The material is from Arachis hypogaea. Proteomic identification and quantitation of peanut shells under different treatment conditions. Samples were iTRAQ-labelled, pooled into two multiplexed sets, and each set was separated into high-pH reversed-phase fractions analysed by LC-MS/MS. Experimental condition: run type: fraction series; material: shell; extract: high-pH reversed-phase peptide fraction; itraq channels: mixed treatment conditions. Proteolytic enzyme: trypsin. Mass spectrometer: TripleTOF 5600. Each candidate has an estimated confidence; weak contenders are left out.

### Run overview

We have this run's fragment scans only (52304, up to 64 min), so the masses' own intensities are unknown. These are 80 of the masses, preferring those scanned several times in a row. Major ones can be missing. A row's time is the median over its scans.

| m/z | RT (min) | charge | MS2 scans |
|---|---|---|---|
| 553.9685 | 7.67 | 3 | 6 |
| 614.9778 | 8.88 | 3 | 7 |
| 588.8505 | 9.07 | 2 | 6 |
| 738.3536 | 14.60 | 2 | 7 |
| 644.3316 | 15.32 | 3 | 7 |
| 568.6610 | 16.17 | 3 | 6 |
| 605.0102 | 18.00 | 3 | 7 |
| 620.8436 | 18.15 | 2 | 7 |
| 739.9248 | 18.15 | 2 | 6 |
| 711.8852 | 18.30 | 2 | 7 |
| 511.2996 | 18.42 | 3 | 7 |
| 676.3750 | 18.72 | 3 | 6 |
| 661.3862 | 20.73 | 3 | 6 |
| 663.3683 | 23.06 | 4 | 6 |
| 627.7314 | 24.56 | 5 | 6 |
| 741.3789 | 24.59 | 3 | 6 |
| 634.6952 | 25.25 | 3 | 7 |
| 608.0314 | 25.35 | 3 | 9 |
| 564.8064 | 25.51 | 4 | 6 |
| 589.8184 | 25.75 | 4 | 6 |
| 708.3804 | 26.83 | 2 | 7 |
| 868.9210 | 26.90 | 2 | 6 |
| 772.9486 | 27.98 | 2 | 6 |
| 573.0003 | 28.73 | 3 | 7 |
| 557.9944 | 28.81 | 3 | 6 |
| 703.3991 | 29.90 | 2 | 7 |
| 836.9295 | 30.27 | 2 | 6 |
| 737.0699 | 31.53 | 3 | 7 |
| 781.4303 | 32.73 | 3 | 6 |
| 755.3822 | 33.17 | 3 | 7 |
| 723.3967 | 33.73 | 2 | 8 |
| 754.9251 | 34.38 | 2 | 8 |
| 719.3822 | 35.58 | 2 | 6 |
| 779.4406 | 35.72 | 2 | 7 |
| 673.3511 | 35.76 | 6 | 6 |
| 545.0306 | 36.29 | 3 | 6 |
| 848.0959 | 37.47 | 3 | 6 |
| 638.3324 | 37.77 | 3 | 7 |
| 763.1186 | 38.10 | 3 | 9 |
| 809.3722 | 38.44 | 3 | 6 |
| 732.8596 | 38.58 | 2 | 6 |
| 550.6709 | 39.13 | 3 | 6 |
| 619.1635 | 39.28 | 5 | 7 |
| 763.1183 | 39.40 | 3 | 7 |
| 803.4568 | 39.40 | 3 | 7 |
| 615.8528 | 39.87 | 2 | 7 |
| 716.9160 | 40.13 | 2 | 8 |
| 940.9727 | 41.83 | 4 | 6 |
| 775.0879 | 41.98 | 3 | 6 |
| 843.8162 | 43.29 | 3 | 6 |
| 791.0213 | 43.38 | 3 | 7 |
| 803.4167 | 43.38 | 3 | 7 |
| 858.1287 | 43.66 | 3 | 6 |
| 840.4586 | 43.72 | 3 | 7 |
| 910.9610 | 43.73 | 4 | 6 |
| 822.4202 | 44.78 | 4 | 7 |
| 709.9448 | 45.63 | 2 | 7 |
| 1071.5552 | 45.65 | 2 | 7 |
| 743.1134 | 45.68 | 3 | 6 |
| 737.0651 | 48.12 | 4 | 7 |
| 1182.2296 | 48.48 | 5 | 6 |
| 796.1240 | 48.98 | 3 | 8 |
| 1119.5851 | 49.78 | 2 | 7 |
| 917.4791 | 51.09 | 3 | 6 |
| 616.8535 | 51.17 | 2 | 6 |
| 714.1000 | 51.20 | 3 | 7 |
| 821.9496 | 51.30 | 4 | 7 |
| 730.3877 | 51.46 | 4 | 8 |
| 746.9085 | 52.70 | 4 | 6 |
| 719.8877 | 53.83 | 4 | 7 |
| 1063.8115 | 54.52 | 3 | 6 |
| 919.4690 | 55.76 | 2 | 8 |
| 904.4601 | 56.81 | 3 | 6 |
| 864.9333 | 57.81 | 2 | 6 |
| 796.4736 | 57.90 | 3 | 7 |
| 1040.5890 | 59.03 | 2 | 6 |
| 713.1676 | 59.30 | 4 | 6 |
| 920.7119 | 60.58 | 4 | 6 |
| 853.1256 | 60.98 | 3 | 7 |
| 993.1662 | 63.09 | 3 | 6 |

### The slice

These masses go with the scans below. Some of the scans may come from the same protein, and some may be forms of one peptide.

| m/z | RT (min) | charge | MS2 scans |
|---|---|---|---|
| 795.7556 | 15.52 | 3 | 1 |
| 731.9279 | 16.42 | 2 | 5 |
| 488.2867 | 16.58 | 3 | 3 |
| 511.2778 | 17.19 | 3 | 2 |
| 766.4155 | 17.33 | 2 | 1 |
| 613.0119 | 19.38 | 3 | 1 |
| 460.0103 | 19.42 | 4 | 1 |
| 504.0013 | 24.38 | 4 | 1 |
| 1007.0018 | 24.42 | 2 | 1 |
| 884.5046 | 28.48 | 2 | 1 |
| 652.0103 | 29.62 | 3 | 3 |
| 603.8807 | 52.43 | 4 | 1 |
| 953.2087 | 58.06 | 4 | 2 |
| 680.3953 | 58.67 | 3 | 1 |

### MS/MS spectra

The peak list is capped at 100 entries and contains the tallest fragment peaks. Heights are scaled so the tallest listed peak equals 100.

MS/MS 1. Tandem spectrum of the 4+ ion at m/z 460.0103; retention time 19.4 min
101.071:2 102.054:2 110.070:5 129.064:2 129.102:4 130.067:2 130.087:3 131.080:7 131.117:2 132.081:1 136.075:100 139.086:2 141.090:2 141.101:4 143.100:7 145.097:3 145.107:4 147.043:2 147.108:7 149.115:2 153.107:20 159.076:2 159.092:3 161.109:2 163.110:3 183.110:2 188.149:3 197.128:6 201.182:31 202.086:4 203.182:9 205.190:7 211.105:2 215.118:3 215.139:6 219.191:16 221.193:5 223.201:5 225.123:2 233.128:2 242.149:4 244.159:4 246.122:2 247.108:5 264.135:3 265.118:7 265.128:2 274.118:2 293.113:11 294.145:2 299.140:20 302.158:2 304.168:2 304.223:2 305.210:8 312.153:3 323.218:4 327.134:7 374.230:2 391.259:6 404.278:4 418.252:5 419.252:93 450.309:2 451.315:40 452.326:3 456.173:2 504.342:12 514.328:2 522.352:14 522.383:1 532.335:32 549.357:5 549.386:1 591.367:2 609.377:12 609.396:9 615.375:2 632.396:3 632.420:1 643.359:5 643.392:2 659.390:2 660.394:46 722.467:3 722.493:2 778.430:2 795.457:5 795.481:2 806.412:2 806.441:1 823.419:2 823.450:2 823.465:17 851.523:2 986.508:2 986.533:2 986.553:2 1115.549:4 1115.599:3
Matches:
#1 [iTRAQ8plex]-NLQYYEISAK[iTRAQ8plex], 99%
Peak labels:
101.07: Q immonium
102.05: E immonium
131.08: internal SA-CO
136.08: Y immonium
159.08: internal SA
242.15: internal LQ
265.12: internal YE-CO
293.11: internal YE
305.21: cleaved tag
327.13: internal YY
391.26: a1
419.25: b1
451.32: y1
456.17: internal YYE
504.34: a2
514.33: b2-H2O
522.35: y2
532.34: b2
591.37: y3-H2O
609.38: y3
632.40: a3
660.39: b3
722.47: y4
795.46: a4
823.45: b4
1115.55: b6

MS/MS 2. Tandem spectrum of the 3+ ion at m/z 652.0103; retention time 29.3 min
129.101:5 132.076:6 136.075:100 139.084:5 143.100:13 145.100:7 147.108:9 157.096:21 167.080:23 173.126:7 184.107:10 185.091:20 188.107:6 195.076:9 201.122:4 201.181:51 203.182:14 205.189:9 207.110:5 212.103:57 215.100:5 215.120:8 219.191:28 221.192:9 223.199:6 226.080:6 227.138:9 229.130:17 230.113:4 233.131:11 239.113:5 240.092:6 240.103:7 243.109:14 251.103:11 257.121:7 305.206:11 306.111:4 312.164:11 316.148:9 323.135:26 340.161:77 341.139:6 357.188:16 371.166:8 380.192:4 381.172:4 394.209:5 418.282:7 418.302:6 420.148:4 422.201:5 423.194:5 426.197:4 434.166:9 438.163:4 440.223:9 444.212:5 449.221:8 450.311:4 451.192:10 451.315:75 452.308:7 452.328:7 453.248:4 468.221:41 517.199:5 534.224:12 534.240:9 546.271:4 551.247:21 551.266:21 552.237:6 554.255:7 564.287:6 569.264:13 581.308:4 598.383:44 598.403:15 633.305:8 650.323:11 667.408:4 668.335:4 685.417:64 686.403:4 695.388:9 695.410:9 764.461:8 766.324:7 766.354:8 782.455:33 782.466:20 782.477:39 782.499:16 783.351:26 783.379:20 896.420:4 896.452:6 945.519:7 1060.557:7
Matches:
#1 [Acetyl]-ALPNQQTVDYPSFK[iTRAQ8plex], 99%
Peak labels:
136.08: Y immonium
227.14: b2
316.15: internal TVD
340.16: internal PNQ
371.17: internal NQQ
451.32: y1
468.22: internal PNQQ
569.26: internal PNQQT
598.38: y2
667.41: y3-H2O
668.34: internal PNQQTV
685.42: y3
764.46: y4-H2O
782.48: y4
945.52: y5
1060.56: y6

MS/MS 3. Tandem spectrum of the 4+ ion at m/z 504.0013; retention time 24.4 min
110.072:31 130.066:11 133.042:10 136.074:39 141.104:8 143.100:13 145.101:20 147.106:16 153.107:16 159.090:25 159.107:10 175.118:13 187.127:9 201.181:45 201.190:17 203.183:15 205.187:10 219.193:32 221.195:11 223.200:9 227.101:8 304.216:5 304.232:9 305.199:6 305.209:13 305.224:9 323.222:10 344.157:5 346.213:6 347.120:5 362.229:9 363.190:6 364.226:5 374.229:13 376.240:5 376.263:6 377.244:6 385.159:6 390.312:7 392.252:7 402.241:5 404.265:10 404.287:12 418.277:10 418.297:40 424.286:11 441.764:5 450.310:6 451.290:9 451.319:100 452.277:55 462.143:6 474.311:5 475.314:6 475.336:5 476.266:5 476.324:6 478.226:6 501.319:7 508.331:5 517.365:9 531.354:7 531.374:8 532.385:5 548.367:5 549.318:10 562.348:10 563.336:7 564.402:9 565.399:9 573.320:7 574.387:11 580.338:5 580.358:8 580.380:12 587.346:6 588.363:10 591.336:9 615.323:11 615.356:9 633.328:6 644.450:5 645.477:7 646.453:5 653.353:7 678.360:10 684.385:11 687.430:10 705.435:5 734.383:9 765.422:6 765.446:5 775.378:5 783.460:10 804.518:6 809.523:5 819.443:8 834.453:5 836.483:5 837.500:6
Matches:
#1 [iTRAQ8plex]-FYC[Carbamidomethyl]WDTAGQEK[iTRAQ8plex], 99%
Peak labels:
133.04: C(cam) immonium
136.07: Y immonium
159.09: W immonium
424.29: a1
451.32: y1
452.28: b1
462.14: internal C[Carbamidomethyl]WD
562.35: y2-H2O
563.34: y2-NH3
580.36: y2
587.35: a2
615.36: b2
765.45: y4
775.38: b3
819.44: y5-NH3
836.48: y5

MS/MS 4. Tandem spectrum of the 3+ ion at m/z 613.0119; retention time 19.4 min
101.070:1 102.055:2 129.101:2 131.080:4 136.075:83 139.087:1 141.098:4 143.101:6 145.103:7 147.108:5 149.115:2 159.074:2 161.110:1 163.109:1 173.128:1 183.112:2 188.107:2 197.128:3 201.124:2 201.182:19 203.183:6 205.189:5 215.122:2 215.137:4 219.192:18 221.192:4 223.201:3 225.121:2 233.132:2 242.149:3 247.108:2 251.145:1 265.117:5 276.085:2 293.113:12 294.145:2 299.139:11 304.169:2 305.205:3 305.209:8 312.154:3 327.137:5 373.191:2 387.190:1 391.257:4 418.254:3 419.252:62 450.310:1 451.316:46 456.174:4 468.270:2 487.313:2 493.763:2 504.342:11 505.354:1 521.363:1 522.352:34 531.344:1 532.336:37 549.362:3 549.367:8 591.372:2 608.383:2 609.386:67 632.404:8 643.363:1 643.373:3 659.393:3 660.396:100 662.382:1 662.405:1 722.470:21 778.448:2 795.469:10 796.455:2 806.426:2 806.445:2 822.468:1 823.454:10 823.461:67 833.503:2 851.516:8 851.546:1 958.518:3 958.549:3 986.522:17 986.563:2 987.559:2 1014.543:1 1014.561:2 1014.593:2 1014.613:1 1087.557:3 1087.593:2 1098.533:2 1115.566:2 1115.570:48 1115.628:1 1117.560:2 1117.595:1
The same neutral mass as scan 1, at another charge and at about the same time. Shared peaks include scan 1's b2, b3, b4, b6, y1, y2, y3 and y4.
Matches:
#1 [iTRAQ8plex]-NLQYYEISAK[iTRAQ8plex], 99%
Peak labels:
101.07: Q immonium
102.06: E immonium
131.08: internal SA-CO
136.08: Y immonium
159.07: internal SA
173.13: internal IS-CO
183.11: internal IS-H2O
201.12: internal IS
242.15: internal LQ
265.12: internal YE-CO
293.11: internal YE
391.26: a1
419.25: b1
451.32: y1
456.17: internal YYE
504.34: a2
522.35: y2
532.34: b2
591.37: y3-H2O
609.39: y3
632.40: a3
643.37: b3-NH3
660.40: b3
722.47: y4
795.47: a4
806.43: b4-NH3
823.46: b4
833.50: y5-H2O
851.52: y5
986.52: b5
1098.53: b6-NH3
1115.57: b6

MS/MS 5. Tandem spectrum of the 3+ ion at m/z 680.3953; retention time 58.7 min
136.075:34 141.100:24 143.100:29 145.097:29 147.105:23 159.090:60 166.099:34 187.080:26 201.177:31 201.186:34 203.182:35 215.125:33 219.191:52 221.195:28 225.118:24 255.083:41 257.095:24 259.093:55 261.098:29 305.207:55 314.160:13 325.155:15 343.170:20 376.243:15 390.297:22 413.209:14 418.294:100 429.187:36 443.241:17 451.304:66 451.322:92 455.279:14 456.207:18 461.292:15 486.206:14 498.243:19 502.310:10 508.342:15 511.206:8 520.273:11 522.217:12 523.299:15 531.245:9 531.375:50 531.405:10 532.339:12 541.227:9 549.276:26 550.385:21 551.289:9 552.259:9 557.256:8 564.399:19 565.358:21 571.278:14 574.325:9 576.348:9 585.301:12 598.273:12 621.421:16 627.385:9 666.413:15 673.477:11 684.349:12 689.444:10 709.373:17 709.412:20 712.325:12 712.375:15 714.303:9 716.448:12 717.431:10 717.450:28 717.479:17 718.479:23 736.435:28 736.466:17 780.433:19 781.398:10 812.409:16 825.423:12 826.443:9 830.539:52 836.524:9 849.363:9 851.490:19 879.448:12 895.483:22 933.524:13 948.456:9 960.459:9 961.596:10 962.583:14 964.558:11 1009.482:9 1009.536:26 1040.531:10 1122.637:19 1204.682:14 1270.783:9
Matches:
#1 [iTRAQ8plex]-LLWLMENVDAVK[iTRAQ8plex], 99%
Peak labels:
159.09: W immonium
390.30: a1
418.29: b1
451.32: y1
531.38: b2
550.39: y2
621.42: y3
717.45: b3
830.54: b4
961.60: b5
1204.68: b7

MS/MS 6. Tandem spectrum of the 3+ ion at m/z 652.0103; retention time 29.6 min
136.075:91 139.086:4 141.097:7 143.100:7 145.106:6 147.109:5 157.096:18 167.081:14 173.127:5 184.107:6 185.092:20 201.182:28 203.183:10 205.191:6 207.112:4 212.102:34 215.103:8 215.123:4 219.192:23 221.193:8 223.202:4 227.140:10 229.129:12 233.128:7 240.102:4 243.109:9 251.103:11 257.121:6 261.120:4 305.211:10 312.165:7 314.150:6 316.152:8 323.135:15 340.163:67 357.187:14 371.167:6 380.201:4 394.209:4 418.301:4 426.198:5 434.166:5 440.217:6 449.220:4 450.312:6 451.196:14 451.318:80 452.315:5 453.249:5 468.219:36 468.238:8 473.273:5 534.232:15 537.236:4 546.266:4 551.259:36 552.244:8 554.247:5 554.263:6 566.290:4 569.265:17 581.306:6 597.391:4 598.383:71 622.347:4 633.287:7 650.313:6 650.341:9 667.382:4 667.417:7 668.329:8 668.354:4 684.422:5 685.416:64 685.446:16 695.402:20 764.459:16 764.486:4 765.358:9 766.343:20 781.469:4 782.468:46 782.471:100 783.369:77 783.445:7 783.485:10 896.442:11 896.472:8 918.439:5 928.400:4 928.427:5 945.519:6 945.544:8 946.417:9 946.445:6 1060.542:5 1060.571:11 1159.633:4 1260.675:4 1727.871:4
The same precursor as scan 2 and at about the same time. Recurring here: scan 2's b2, y1, y2, y3, y4 and y6.
Matches:
#1 [Acetyl]-ALPNQQTVDYPSFK[iTRAQ8plex], 99%
Peak labels:
136.08: Y immonium
227.14: b2
305.21: cleaved tag
316.15: internal TVD
340.16: internal PNQ
371.17: internal NQQ
451.32: y1
468.22: internal PNQQ
473.27: y5++
566.29: b5
569.27: internal PNQQT
598.38: y2
667.42: y3-H2O
685.42: y3
764.46: y4-H2O
782.47: y4
945.54: y5
1060.57: y6
1159.63: y7
1260.68: y8
1727.87: y12

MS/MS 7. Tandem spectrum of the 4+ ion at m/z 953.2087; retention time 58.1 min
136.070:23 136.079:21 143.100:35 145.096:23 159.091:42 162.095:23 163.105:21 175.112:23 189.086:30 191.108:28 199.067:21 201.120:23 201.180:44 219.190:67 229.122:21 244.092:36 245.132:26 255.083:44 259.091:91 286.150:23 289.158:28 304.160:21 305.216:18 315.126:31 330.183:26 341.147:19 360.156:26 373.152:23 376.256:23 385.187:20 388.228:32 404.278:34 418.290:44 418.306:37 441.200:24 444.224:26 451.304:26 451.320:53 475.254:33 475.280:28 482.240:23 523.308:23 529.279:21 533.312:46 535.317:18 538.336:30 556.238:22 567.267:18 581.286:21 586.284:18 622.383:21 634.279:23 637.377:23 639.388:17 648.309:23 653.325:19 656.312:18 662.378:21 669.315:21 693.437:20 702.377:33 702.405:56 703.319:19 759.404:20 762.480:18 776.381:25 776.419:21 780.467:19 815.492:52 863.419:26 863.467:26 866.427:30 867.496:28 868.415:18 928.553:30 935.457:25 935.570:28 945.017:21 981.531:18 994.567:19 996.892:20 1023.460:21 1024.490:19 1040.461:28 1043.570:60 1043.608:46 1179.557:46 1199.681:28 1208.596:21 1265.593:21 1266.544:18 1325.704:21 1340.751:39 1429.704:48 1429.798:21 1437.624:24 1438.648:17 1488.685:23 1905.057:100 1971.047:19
Matches:
#1 [iTRAQ8plex]-IDENSC[Carbamidomethyl]NEGDIMSAIDQAIN[Deamidated]DGVDIINLSVGGR, 65%
#2 [iTRAQ8plex]-IDENSC[Carbamidomethyl]NEGDIMSAIDQAINDGVDIINLSVGGR with an M+1 precursor, 20%
#3 none of these, 15%
Peak labels under the best match:
289.16: y3
388.23: y4
418.29: b1
475.25: y5
533.31: b2
662.38: b3
702.38: y7
776.42: b4
863.42: b5
928.55: y9
1023.46: b6
1043.57: y10
1199.68: y12
1266.54: b8
1429.70: y14

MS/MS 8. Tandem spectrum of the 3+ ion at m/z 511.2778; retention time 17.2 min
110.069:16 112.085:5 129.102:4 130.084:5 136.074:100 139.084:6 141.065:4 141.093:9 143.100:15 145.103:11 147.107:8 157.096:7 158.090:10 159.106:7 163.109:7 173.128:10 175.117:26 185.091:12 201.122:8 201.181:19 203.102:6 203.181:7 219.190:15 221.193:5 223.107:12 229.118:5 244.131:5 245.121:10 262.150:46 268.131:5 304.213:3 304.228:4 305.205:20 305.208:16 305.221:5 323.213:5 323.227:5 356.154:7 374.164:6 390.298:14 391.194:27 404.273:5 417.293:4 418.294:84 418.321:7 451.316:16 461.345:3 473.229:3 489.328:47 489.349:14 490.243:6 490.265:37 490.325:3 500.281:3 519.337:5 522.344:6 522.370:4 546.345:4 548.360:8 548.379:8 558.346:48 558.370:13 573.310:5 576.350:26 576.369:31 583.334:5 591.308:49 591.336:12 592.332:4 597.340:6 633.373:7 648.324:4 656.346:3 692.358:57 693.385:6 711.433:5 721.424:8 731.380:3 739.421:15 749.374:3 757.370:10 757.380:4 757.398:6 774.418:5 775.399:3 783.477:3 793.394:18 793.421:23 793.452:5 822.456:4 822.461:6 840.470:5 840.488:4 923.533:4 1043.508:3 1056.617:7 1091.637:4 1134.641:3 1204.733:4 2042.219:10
Matches:
#1 [iTRAQ8plex]-LASYTTTVESR, 99%
Peak labels:
112.09: R-NH3 immonium
136.07: Y immonium
158.09: y1-NH3
173.13: internal TV-CO
175.12: y1
185.09: internal TT-H2O
201.12: internal TV
203.10: internal TT
229.12: internal VE
245.12: y2-NH3
262.15: y2
374.16: y3-NH3
390.30: a1
391.19: y3
418.29: b1
461.35: a2
473.23: y4-NH3
489.33: b2
490.27: y4
548.38: a3
558.35: b3-H2O
573.31: y5-H2O
576.37: b3
591.31: y5
692.36: y6
711.43: a4
721.42: b4-H2O
739.42: b4
775.40: y7-H2O
793.39: y7
822.46: b5-H2O
840.47: b5
1043.51: y9

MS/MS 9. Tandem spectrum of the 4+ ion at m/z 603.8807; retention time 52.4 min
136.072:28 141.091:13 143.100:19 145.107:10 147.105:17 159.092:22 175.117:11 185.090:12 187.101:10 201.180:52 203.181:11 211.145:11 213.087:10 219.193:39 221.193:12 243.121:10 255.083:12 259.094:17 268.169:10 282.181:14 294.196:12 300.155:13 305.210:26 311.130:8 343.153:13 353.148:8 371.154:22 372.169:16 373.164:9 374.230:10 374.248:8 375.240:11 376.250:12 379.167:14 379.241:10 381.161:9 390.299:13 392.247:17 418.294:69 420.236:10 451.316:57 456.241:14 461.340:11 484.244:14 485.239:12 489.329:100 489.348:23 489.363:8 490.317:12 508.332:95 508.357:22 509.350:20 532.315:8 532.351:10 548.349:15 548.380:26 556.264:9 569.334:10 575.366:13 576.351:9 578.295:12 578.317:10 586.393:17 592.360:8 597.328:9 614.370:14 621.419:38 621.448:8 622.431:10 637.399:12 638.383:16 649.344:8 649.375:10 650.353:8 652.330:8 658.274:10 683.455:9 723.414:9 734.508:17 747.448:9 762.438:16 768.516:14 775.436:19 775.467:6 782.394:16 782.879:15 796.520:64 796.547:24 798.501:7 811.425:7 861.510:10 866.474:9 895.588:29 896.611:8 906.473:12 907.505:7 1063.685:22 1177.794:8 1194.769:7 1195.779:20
Matches:
#1 [iTRAQ8plex]-LAPPLVVSLPSGELLLGK[iTRAQ8plex] with an M+1 precursor, 99%
Peak labels:
300.16: internal GEL
305.21: cleaved tag
371.15: internal PSGE
390.30: a1
418.29: b1
451.32: y1
461.34: a2
489.33: b2
508.33: y2
621.42: y3
734.51: y4
796.52: b5
895.59: b6
1063.69: b8-H2O
1194.77: b9
1195.78: b9 iso1

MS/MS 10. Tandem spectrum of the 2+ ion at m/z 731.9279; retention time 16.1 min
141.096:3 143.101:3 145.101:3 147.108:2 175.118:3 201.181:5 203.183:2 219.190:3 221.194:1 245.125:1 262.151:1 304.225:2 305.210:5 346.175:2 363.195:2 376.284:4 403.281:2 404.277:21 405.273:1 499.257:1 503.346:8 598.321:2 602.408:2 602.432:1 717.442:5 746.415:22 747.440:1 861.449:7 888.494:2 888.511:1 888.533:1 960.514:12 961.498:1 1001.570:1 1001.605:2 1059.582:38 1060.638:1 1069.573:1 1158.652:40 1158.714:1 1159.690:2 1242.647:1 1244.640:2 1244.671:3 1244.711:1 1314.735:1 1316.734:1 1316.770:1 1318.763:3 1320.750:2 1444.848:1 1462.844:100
Matches:
#1 [iTRAQ8plex]-VVVDGNLVTSR, 99%
Peak labels:
175.12: y1
245.13: y2-NH3
262.15: y2
305.21: cleaved tag
346.18: y3-NH3
363.20: y3
376.28: a1
404.28: b1
503.35: b2
602.41: b3
717.44: b4
746.42: y7
861.45: y8
888.51: b6
960.51: y9
1001.61: b7
1059.58: y10
1462.84: prec

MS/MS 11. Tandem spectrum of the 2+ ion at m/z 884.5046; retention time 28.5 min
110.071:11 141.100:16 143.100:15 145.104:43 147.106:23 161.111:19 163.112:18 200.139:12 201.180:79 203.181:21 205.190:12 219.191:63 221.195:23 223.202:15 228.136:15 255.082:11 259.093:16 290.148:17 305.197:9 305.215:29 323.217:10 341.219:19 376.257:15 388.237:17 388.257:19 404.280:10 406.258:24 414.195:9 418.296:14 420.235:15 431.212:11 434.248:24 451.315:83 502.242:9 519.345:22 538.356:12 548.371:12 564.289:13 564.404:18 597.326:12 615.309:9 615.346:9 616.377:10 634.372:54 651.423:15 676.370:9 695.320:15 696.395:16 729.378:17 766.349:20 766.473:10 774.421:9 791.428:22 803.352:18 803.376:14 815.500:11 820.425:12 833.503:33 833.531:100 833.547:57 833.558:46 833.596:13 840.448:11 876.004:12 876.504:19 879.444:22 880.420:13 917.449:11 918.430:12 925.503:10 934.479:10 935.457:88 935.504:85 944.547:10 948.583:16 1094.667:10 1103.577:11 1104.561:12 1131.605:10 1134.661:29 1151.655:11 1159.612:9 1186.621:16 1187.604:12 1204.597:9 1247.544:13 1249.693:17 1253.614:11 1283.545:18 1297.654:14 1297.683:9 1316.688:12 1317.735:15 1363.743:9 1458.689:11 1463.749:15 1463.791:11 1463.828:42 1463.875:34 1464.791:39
Matches:
#1 [iTRAQ8plex]-TLDWDPATLK[iTRAQ8plex], 99%
Peak labels:
305.22: cleaved tag
406.26: b1
451.32: y1
519.35: b2
564.40: y2
634.37: b3
833.55: y5
876.00: prec-NH3++
876.50: prec-NH3++ iso1
917.45: b5-H2O
948.58: y6
1103.58: b7
1134.66: y7
1186.62: b8-H2O
1204.60: b8
1249.69: y8

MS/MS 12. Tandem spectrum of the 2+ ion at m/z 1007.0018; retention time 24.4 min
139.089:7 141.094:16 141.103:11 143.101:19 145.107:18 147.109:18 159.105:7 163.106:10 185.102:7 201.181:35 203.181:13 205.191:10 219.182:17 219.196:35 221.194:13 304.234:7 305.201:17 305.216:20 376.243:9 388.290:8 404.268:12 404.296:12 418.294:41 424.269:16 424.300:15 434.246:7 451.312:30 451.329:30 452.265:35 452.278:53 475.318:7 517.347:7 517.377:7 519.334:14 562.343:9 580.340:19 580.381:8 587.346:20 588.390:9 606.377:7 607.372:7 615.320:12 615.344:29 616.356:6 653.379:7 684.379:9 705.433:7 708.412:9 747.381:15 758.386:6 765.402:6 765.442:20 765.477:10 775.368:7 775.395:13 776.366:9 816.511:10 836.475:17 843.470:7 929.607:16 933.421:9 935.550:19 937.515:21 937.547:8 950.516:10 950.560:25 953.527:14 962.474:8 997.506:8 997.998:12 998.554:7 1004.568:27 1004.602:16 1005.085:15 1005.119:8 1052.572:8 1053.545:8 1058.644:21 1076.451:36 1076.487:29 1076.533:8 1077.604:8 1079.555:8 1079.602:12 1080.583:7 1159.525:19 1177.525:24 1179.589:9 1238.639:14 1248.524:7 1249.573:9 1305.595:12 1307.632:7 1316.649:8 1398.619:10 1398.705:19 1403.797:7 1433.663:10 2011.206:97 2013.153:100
Same neutral mass as scan 3, in a different charge state and at about the same time. Recurring here: that scan's b1, b2, b3, y1, y4 and y5.
Matches:
#1 [iTRAQ8plex]-FYC[Carbamidomethyl]WDTAGQEK[iTRAQ8plex], 99%
Peak labels:
451.31: y1
452.28: b1
562.34: y2-H2O
587.35: a2
615.34: b2
708.41: y3
747.38: a3
765.44: y4
775.37: b3
836.48: y5
937.52: y6
998.00: prec-H2O++
1052.57: y7
1076.49: b5
1159.53: b6-H2O
1177.53: b6
1238.64: y8
1305.60: b8
1433.66: b9

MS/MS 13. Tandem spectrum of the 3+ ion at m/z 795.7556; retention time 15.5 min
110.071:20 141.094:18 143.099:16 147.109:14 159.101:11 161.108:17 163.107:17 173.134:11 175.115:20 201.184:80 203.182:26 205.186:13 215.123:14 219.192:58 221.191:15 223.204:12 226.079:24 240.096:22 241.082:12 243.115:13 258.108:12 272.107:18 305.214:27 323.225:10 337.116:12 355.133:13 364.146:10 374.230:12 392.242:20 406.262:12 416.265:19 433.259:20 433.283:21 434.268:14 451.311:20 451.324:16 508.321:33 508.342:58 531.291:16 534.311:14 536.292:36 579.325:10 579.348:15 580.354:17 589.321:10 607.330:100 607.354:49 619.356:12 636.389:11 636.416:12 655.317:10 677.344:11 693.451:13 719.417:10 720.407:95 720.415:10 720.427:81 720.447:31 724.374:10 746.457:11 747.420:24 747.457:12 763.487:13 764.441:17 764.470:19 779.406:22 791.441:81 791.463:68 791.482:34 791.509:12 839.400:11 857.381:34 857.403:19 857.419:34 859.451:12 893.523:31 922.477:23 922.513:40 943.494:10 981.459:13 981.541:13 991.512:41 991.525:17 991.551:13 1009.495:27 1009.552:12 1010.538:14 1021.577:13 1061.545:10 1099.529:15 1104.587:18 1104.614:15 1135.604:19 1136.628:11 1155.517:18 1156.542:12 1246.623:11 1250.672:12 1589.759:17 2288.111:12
Matches:
#1 [iTRAQ8plex]-SAGALAM[Oxidation]SLQNQEQQGK[iTRAQ8plex], 90%
Peak labels:
305.21: cleaved tag
392.24: b1
451.32: y1
508.34: y2
636.39: y3
747.42: y4-NH3
764.47: y4
922.51: b7
991.51: b8-H2O
1021.58: y6
1104.61: b9-H2O
1135.60: y7
1246.62: y8-NH3
1250.67: b10

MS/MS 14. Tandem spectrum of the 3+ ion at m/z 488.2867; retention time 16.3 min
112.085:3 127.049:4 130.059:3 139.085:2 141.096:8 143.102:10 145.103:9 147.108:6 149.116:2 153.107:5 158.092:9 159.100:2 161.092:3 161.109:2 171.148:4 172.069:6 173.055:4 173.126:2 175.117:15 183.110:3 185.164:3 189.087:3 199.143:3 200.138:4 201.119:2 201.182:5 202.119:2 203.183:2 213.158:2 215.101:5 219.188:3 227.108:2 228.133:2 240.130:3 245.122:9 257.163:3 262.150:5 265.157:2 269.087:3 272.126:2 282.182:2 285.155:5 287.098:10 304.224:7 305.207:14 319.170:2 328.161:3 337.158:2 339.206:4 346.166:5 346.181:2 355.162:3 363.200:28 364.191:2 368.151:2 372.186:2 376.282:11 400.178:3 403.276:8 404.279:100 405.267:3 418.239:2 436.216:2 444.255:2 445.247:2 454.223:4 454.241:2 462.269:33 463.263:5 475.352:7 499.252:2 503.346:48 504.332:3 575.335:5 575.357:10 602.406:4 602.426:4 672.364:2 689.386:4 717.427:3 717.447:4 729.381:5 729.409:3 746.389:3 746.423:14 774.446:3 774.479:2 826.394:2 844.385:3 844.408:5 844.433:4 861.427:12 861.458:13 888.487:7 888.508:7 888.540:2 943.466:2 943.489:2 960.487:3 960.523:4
Same neutral mass as scan 10, in a different charge state and at about the same time. Shared peaks include scan 10's b2, b4, b6, y1, y2, y3, y7 and y9.
Matches:
#1 [iTRAQ8plex]-VVVDGNLVTSR, 99%
Peak labels:
158.09: y1-NH3
161.09: internal TS-CO
171.15: internal VV-CO
173.06: internal DG
175.12: y1
185.16: internal LV-CO
189.09: internal TS
199.14: internal VV
200.14: internal NL-CO
213.16: internal LV
228.13: internal NL
245.12: y2-NH3
262.15: y2
272.13: internal VDG
285.16: internal GNL
287.10: internal DGN
346.17: y3-NH3
363.20: y3
376.28: a1
404.28: b1
444.26: y4-H2O
445.25: y4-NH3
462.27: y4
475.35: a2
503.35: b2
575.36: y5
602.43: b3
672.36: y6-NH3
689.39: y6
717.45: b4
729.38: y7-NH3
746.42: y7
774.48: b5
844.41: y8-NH3
861.43: y8
888.51: b6
943.49: y9-NH3
960.52: y9

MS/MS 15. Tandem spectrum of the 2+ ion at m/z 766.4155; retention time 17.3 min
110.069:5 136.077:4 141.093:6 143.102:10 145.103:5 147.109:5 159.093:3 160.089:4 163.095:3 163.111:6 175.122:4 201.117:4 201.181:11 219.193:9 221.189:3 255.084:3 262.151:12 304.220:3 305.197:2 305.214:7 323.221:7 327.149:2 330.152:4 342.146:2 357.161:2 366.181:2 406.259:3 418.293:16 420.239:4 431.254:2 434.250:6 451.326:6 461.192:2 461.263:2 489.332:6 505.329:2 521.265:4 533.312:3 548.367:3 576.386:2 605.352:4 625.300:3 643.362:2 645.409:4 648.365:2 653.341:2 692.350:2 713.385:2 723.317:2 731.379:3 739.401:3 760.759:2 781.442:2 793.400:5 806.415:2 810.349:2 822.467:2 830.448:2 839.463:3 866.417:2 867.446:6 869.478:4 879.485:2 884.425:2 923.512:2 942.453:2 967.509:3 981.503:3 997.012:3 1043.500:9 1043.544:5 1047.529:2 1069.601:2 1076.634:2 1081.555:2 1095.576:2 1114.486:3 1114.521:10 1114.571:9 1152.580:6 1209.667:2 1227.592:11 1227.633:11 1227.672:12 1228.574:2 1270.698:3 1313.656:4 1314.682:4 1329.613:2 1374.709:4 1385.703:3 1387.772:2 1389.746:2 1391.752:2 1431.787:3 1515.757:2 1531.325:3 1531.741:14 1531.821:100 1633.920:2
The same neutral mass as scan 8, in a different charge state and at about the same time. Shared peaks include scan 8's b1, b2, y1, y2, y6, y7 and y9.
Matches:
#1 [iTRAQ8plex]-LASYTTTVESR, 99%
Peak labels:
136.08: Y immonium
175.12: y1
262.15: y2
305.21: cleaved tag
418.29: b1
489.33: b2
548.37: a3
692.35: y6
793.40: y7
822.47: b5-H2O
923.51: b6-H2O
1043.50: y9
1114.52: y10
1270.70: b9
1531.82: prec

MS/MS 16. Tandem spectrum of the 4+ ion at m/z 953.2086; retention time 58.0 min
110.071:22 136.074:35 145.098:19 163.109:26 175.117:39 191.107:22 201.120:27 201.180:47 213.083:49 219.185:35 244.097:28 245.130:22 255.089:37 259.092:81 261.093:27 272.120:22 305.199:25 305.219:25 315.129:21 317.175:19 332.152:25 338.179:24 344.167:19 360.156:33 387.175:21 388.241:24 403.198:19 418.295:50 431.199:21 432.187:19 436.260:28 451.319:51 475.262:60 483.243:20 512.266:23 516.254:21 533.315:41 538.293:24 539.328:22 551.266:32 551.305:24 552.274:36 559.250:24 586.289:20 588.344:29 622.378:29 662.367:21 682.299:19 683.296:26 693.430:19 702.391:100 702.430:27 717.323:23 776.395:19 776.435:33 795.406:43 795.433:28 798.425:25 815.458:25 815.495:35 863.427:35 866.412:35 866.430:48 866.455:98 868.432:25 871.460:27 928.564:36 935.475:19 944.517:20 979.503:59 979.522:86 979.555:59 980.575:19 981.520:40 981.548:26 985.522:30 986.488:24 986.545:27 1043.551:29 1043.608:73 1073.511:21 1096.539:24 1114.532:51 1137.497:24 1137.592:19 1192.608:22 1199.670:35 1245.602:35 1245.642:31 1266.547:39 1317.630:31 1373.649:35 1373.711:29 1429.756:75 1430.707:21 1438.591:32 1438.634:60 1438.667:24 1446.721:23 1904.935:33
Matches:
#1 [iTRAQ8plex]-IDENSC[Carbamidomethyl]NEGDIMSAIDQAINDGVDIINLSVGGR with an M+1 precursor, 65%
#2 [iTRAQ8plex]-IDENSC[Carbamidomethyl]NEGDIMSAIDQAIN[Deamidated]DGVDIINLSVGGR, 20%
#3 [iTRAQ8plex]-IDENSC[Carbamidomethyl]NEGDIMSAIDQ[Deamidated]AINDGVDIINLSVGGR, 5%
Peak labels under the best match:
175.12: y1
418.30: b1
475.26: y5
533.32: b2
588.34: y6
662.37: b3
702.39: y7
776.40: b4
798.43: y16-NH3++
815.46: y8
863.43: b5
928.56: y9
1137.50: b7
1199.67: y12
1266.55: b8
1438.59: b10

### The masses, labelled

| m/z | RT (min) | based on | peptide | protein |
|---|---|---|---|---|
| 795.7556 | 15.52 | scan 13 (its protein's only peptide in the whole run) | [iTRAQ8plex]-SAGALAM[Oxidation]SLQNQEQQGK[iTRAQ8plex] | Peptidase S8/S53 domain-containing protein (A0A445DC59) (rests on one peptide) |
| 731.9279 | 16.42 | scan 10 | [iTRAQ8plex]-VVVDGNLVTSR | DJ-1/PfpI domain-containing protein (A0A445CI93) |
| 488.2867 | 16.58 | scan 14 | [iTRAQ8plex]-VVVDGNLVTSR | DJ-1/PfpI domain-containing protein (A0A445CI93) |
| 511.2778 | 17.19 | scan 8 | [iTRAQ8plex]-LASYTTTVESR | DJ-1/PfpI domain-containing protein (A0A445CI93) |
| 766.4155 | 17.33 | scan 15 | [iTRAQ8plex]-LASYTTTVESR | DJ-1/PfpI domain-containing protein (A0A445CI93) |
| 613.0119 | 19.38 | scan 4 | [iTRAQ8plex]-NLQYYEISAK[iTRAQ8plex] | GTP-binding nuclear protein (A0A445C0U3) |
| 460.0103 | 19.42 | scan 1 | [iTRAQ8plex]-NLQYYEISAK[iTRAQ8plex] | GTP-binding nuclear protein (A0A445C0U3) |
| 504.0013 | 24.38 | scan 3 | [iTRAQ8plex]-FYC[Carbamidomethyl]WDTAGQEK[iTRAQ8plex] | GTP-binding nuclear protein (A0A445C0U3) |
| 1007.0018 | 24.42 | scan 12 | [iTRAQ8plex]-FYC[Carbamidomethyl]WDTAGQEK[iTRAQ8plex] | GTP-binding nuclear protein (A0A445C0U3) |
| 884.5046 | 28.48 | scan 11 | [iTRAQ8plex]-TLDWDPATLK[iTRAQ8plex] | glycerol kinase (A0A444XFP2) |
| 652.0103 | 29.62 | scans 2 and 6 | [Acetyl]-ALPNQQTVDYPSFK[iTRAQ8plex] | GTP-binding nuclear protein (A0A445C0U3) |
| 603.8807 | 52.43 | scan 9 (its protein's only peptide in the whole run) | [iTRAQ8plex]-LAPPLVVSLPSGELLLGK[iTRAQ8plex] with an M+1 precursor | CNH domain-containing protein (A0A444WS48) (rests on one peptide) |
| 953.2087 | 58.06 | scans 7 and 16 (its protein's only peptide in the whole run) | [iTRAQ8plex]-IDENSC[Carbamidomethyl]NEGDIMSAIDQAIN[Deamidated]DGVDIINLSVGGR (uncertain) | Peptidase S8/S53 domain-containing protein (A0A445DC59) (rests on one peptide) |
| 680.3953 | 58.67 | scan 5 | [iTRAQ8plex]-LLWLMENVDAVK[iTRAQ8plex] | glycerol kinase (A0A444XFP2) |

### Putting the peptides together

- Scans 1, 2, 3, 4, 6 and 12: 3 peptides of GTP-binding nuclear protein (Ahy_A08g040852, A0A445C0U3). These scans cover residues 37-50, 99-109 and 181-190 of its 256 residues.
- Scans 5 and 11: 2 peptides of glycerol kinase (Ahy_B09g095669, A0A444XFP2). These scans cover residues 149-160 and 207-216 of its 518 residues.
- Scans 7, 13 and 16: 2 peptides of Peptidase S8/S53 domain-containing protein (Ahy_A04g017830, A0A445DC59). These scans cover residues 116-148 and 274-290 of its 499 residues.
- Scans 8, 10, 14 and 15: 2 peptides of DJ-1/PfpI domain-containing protein (Ahy_A07g037274, A0A445CI93). These scans cover residues 173-183 and 387-397 of its 431 residues.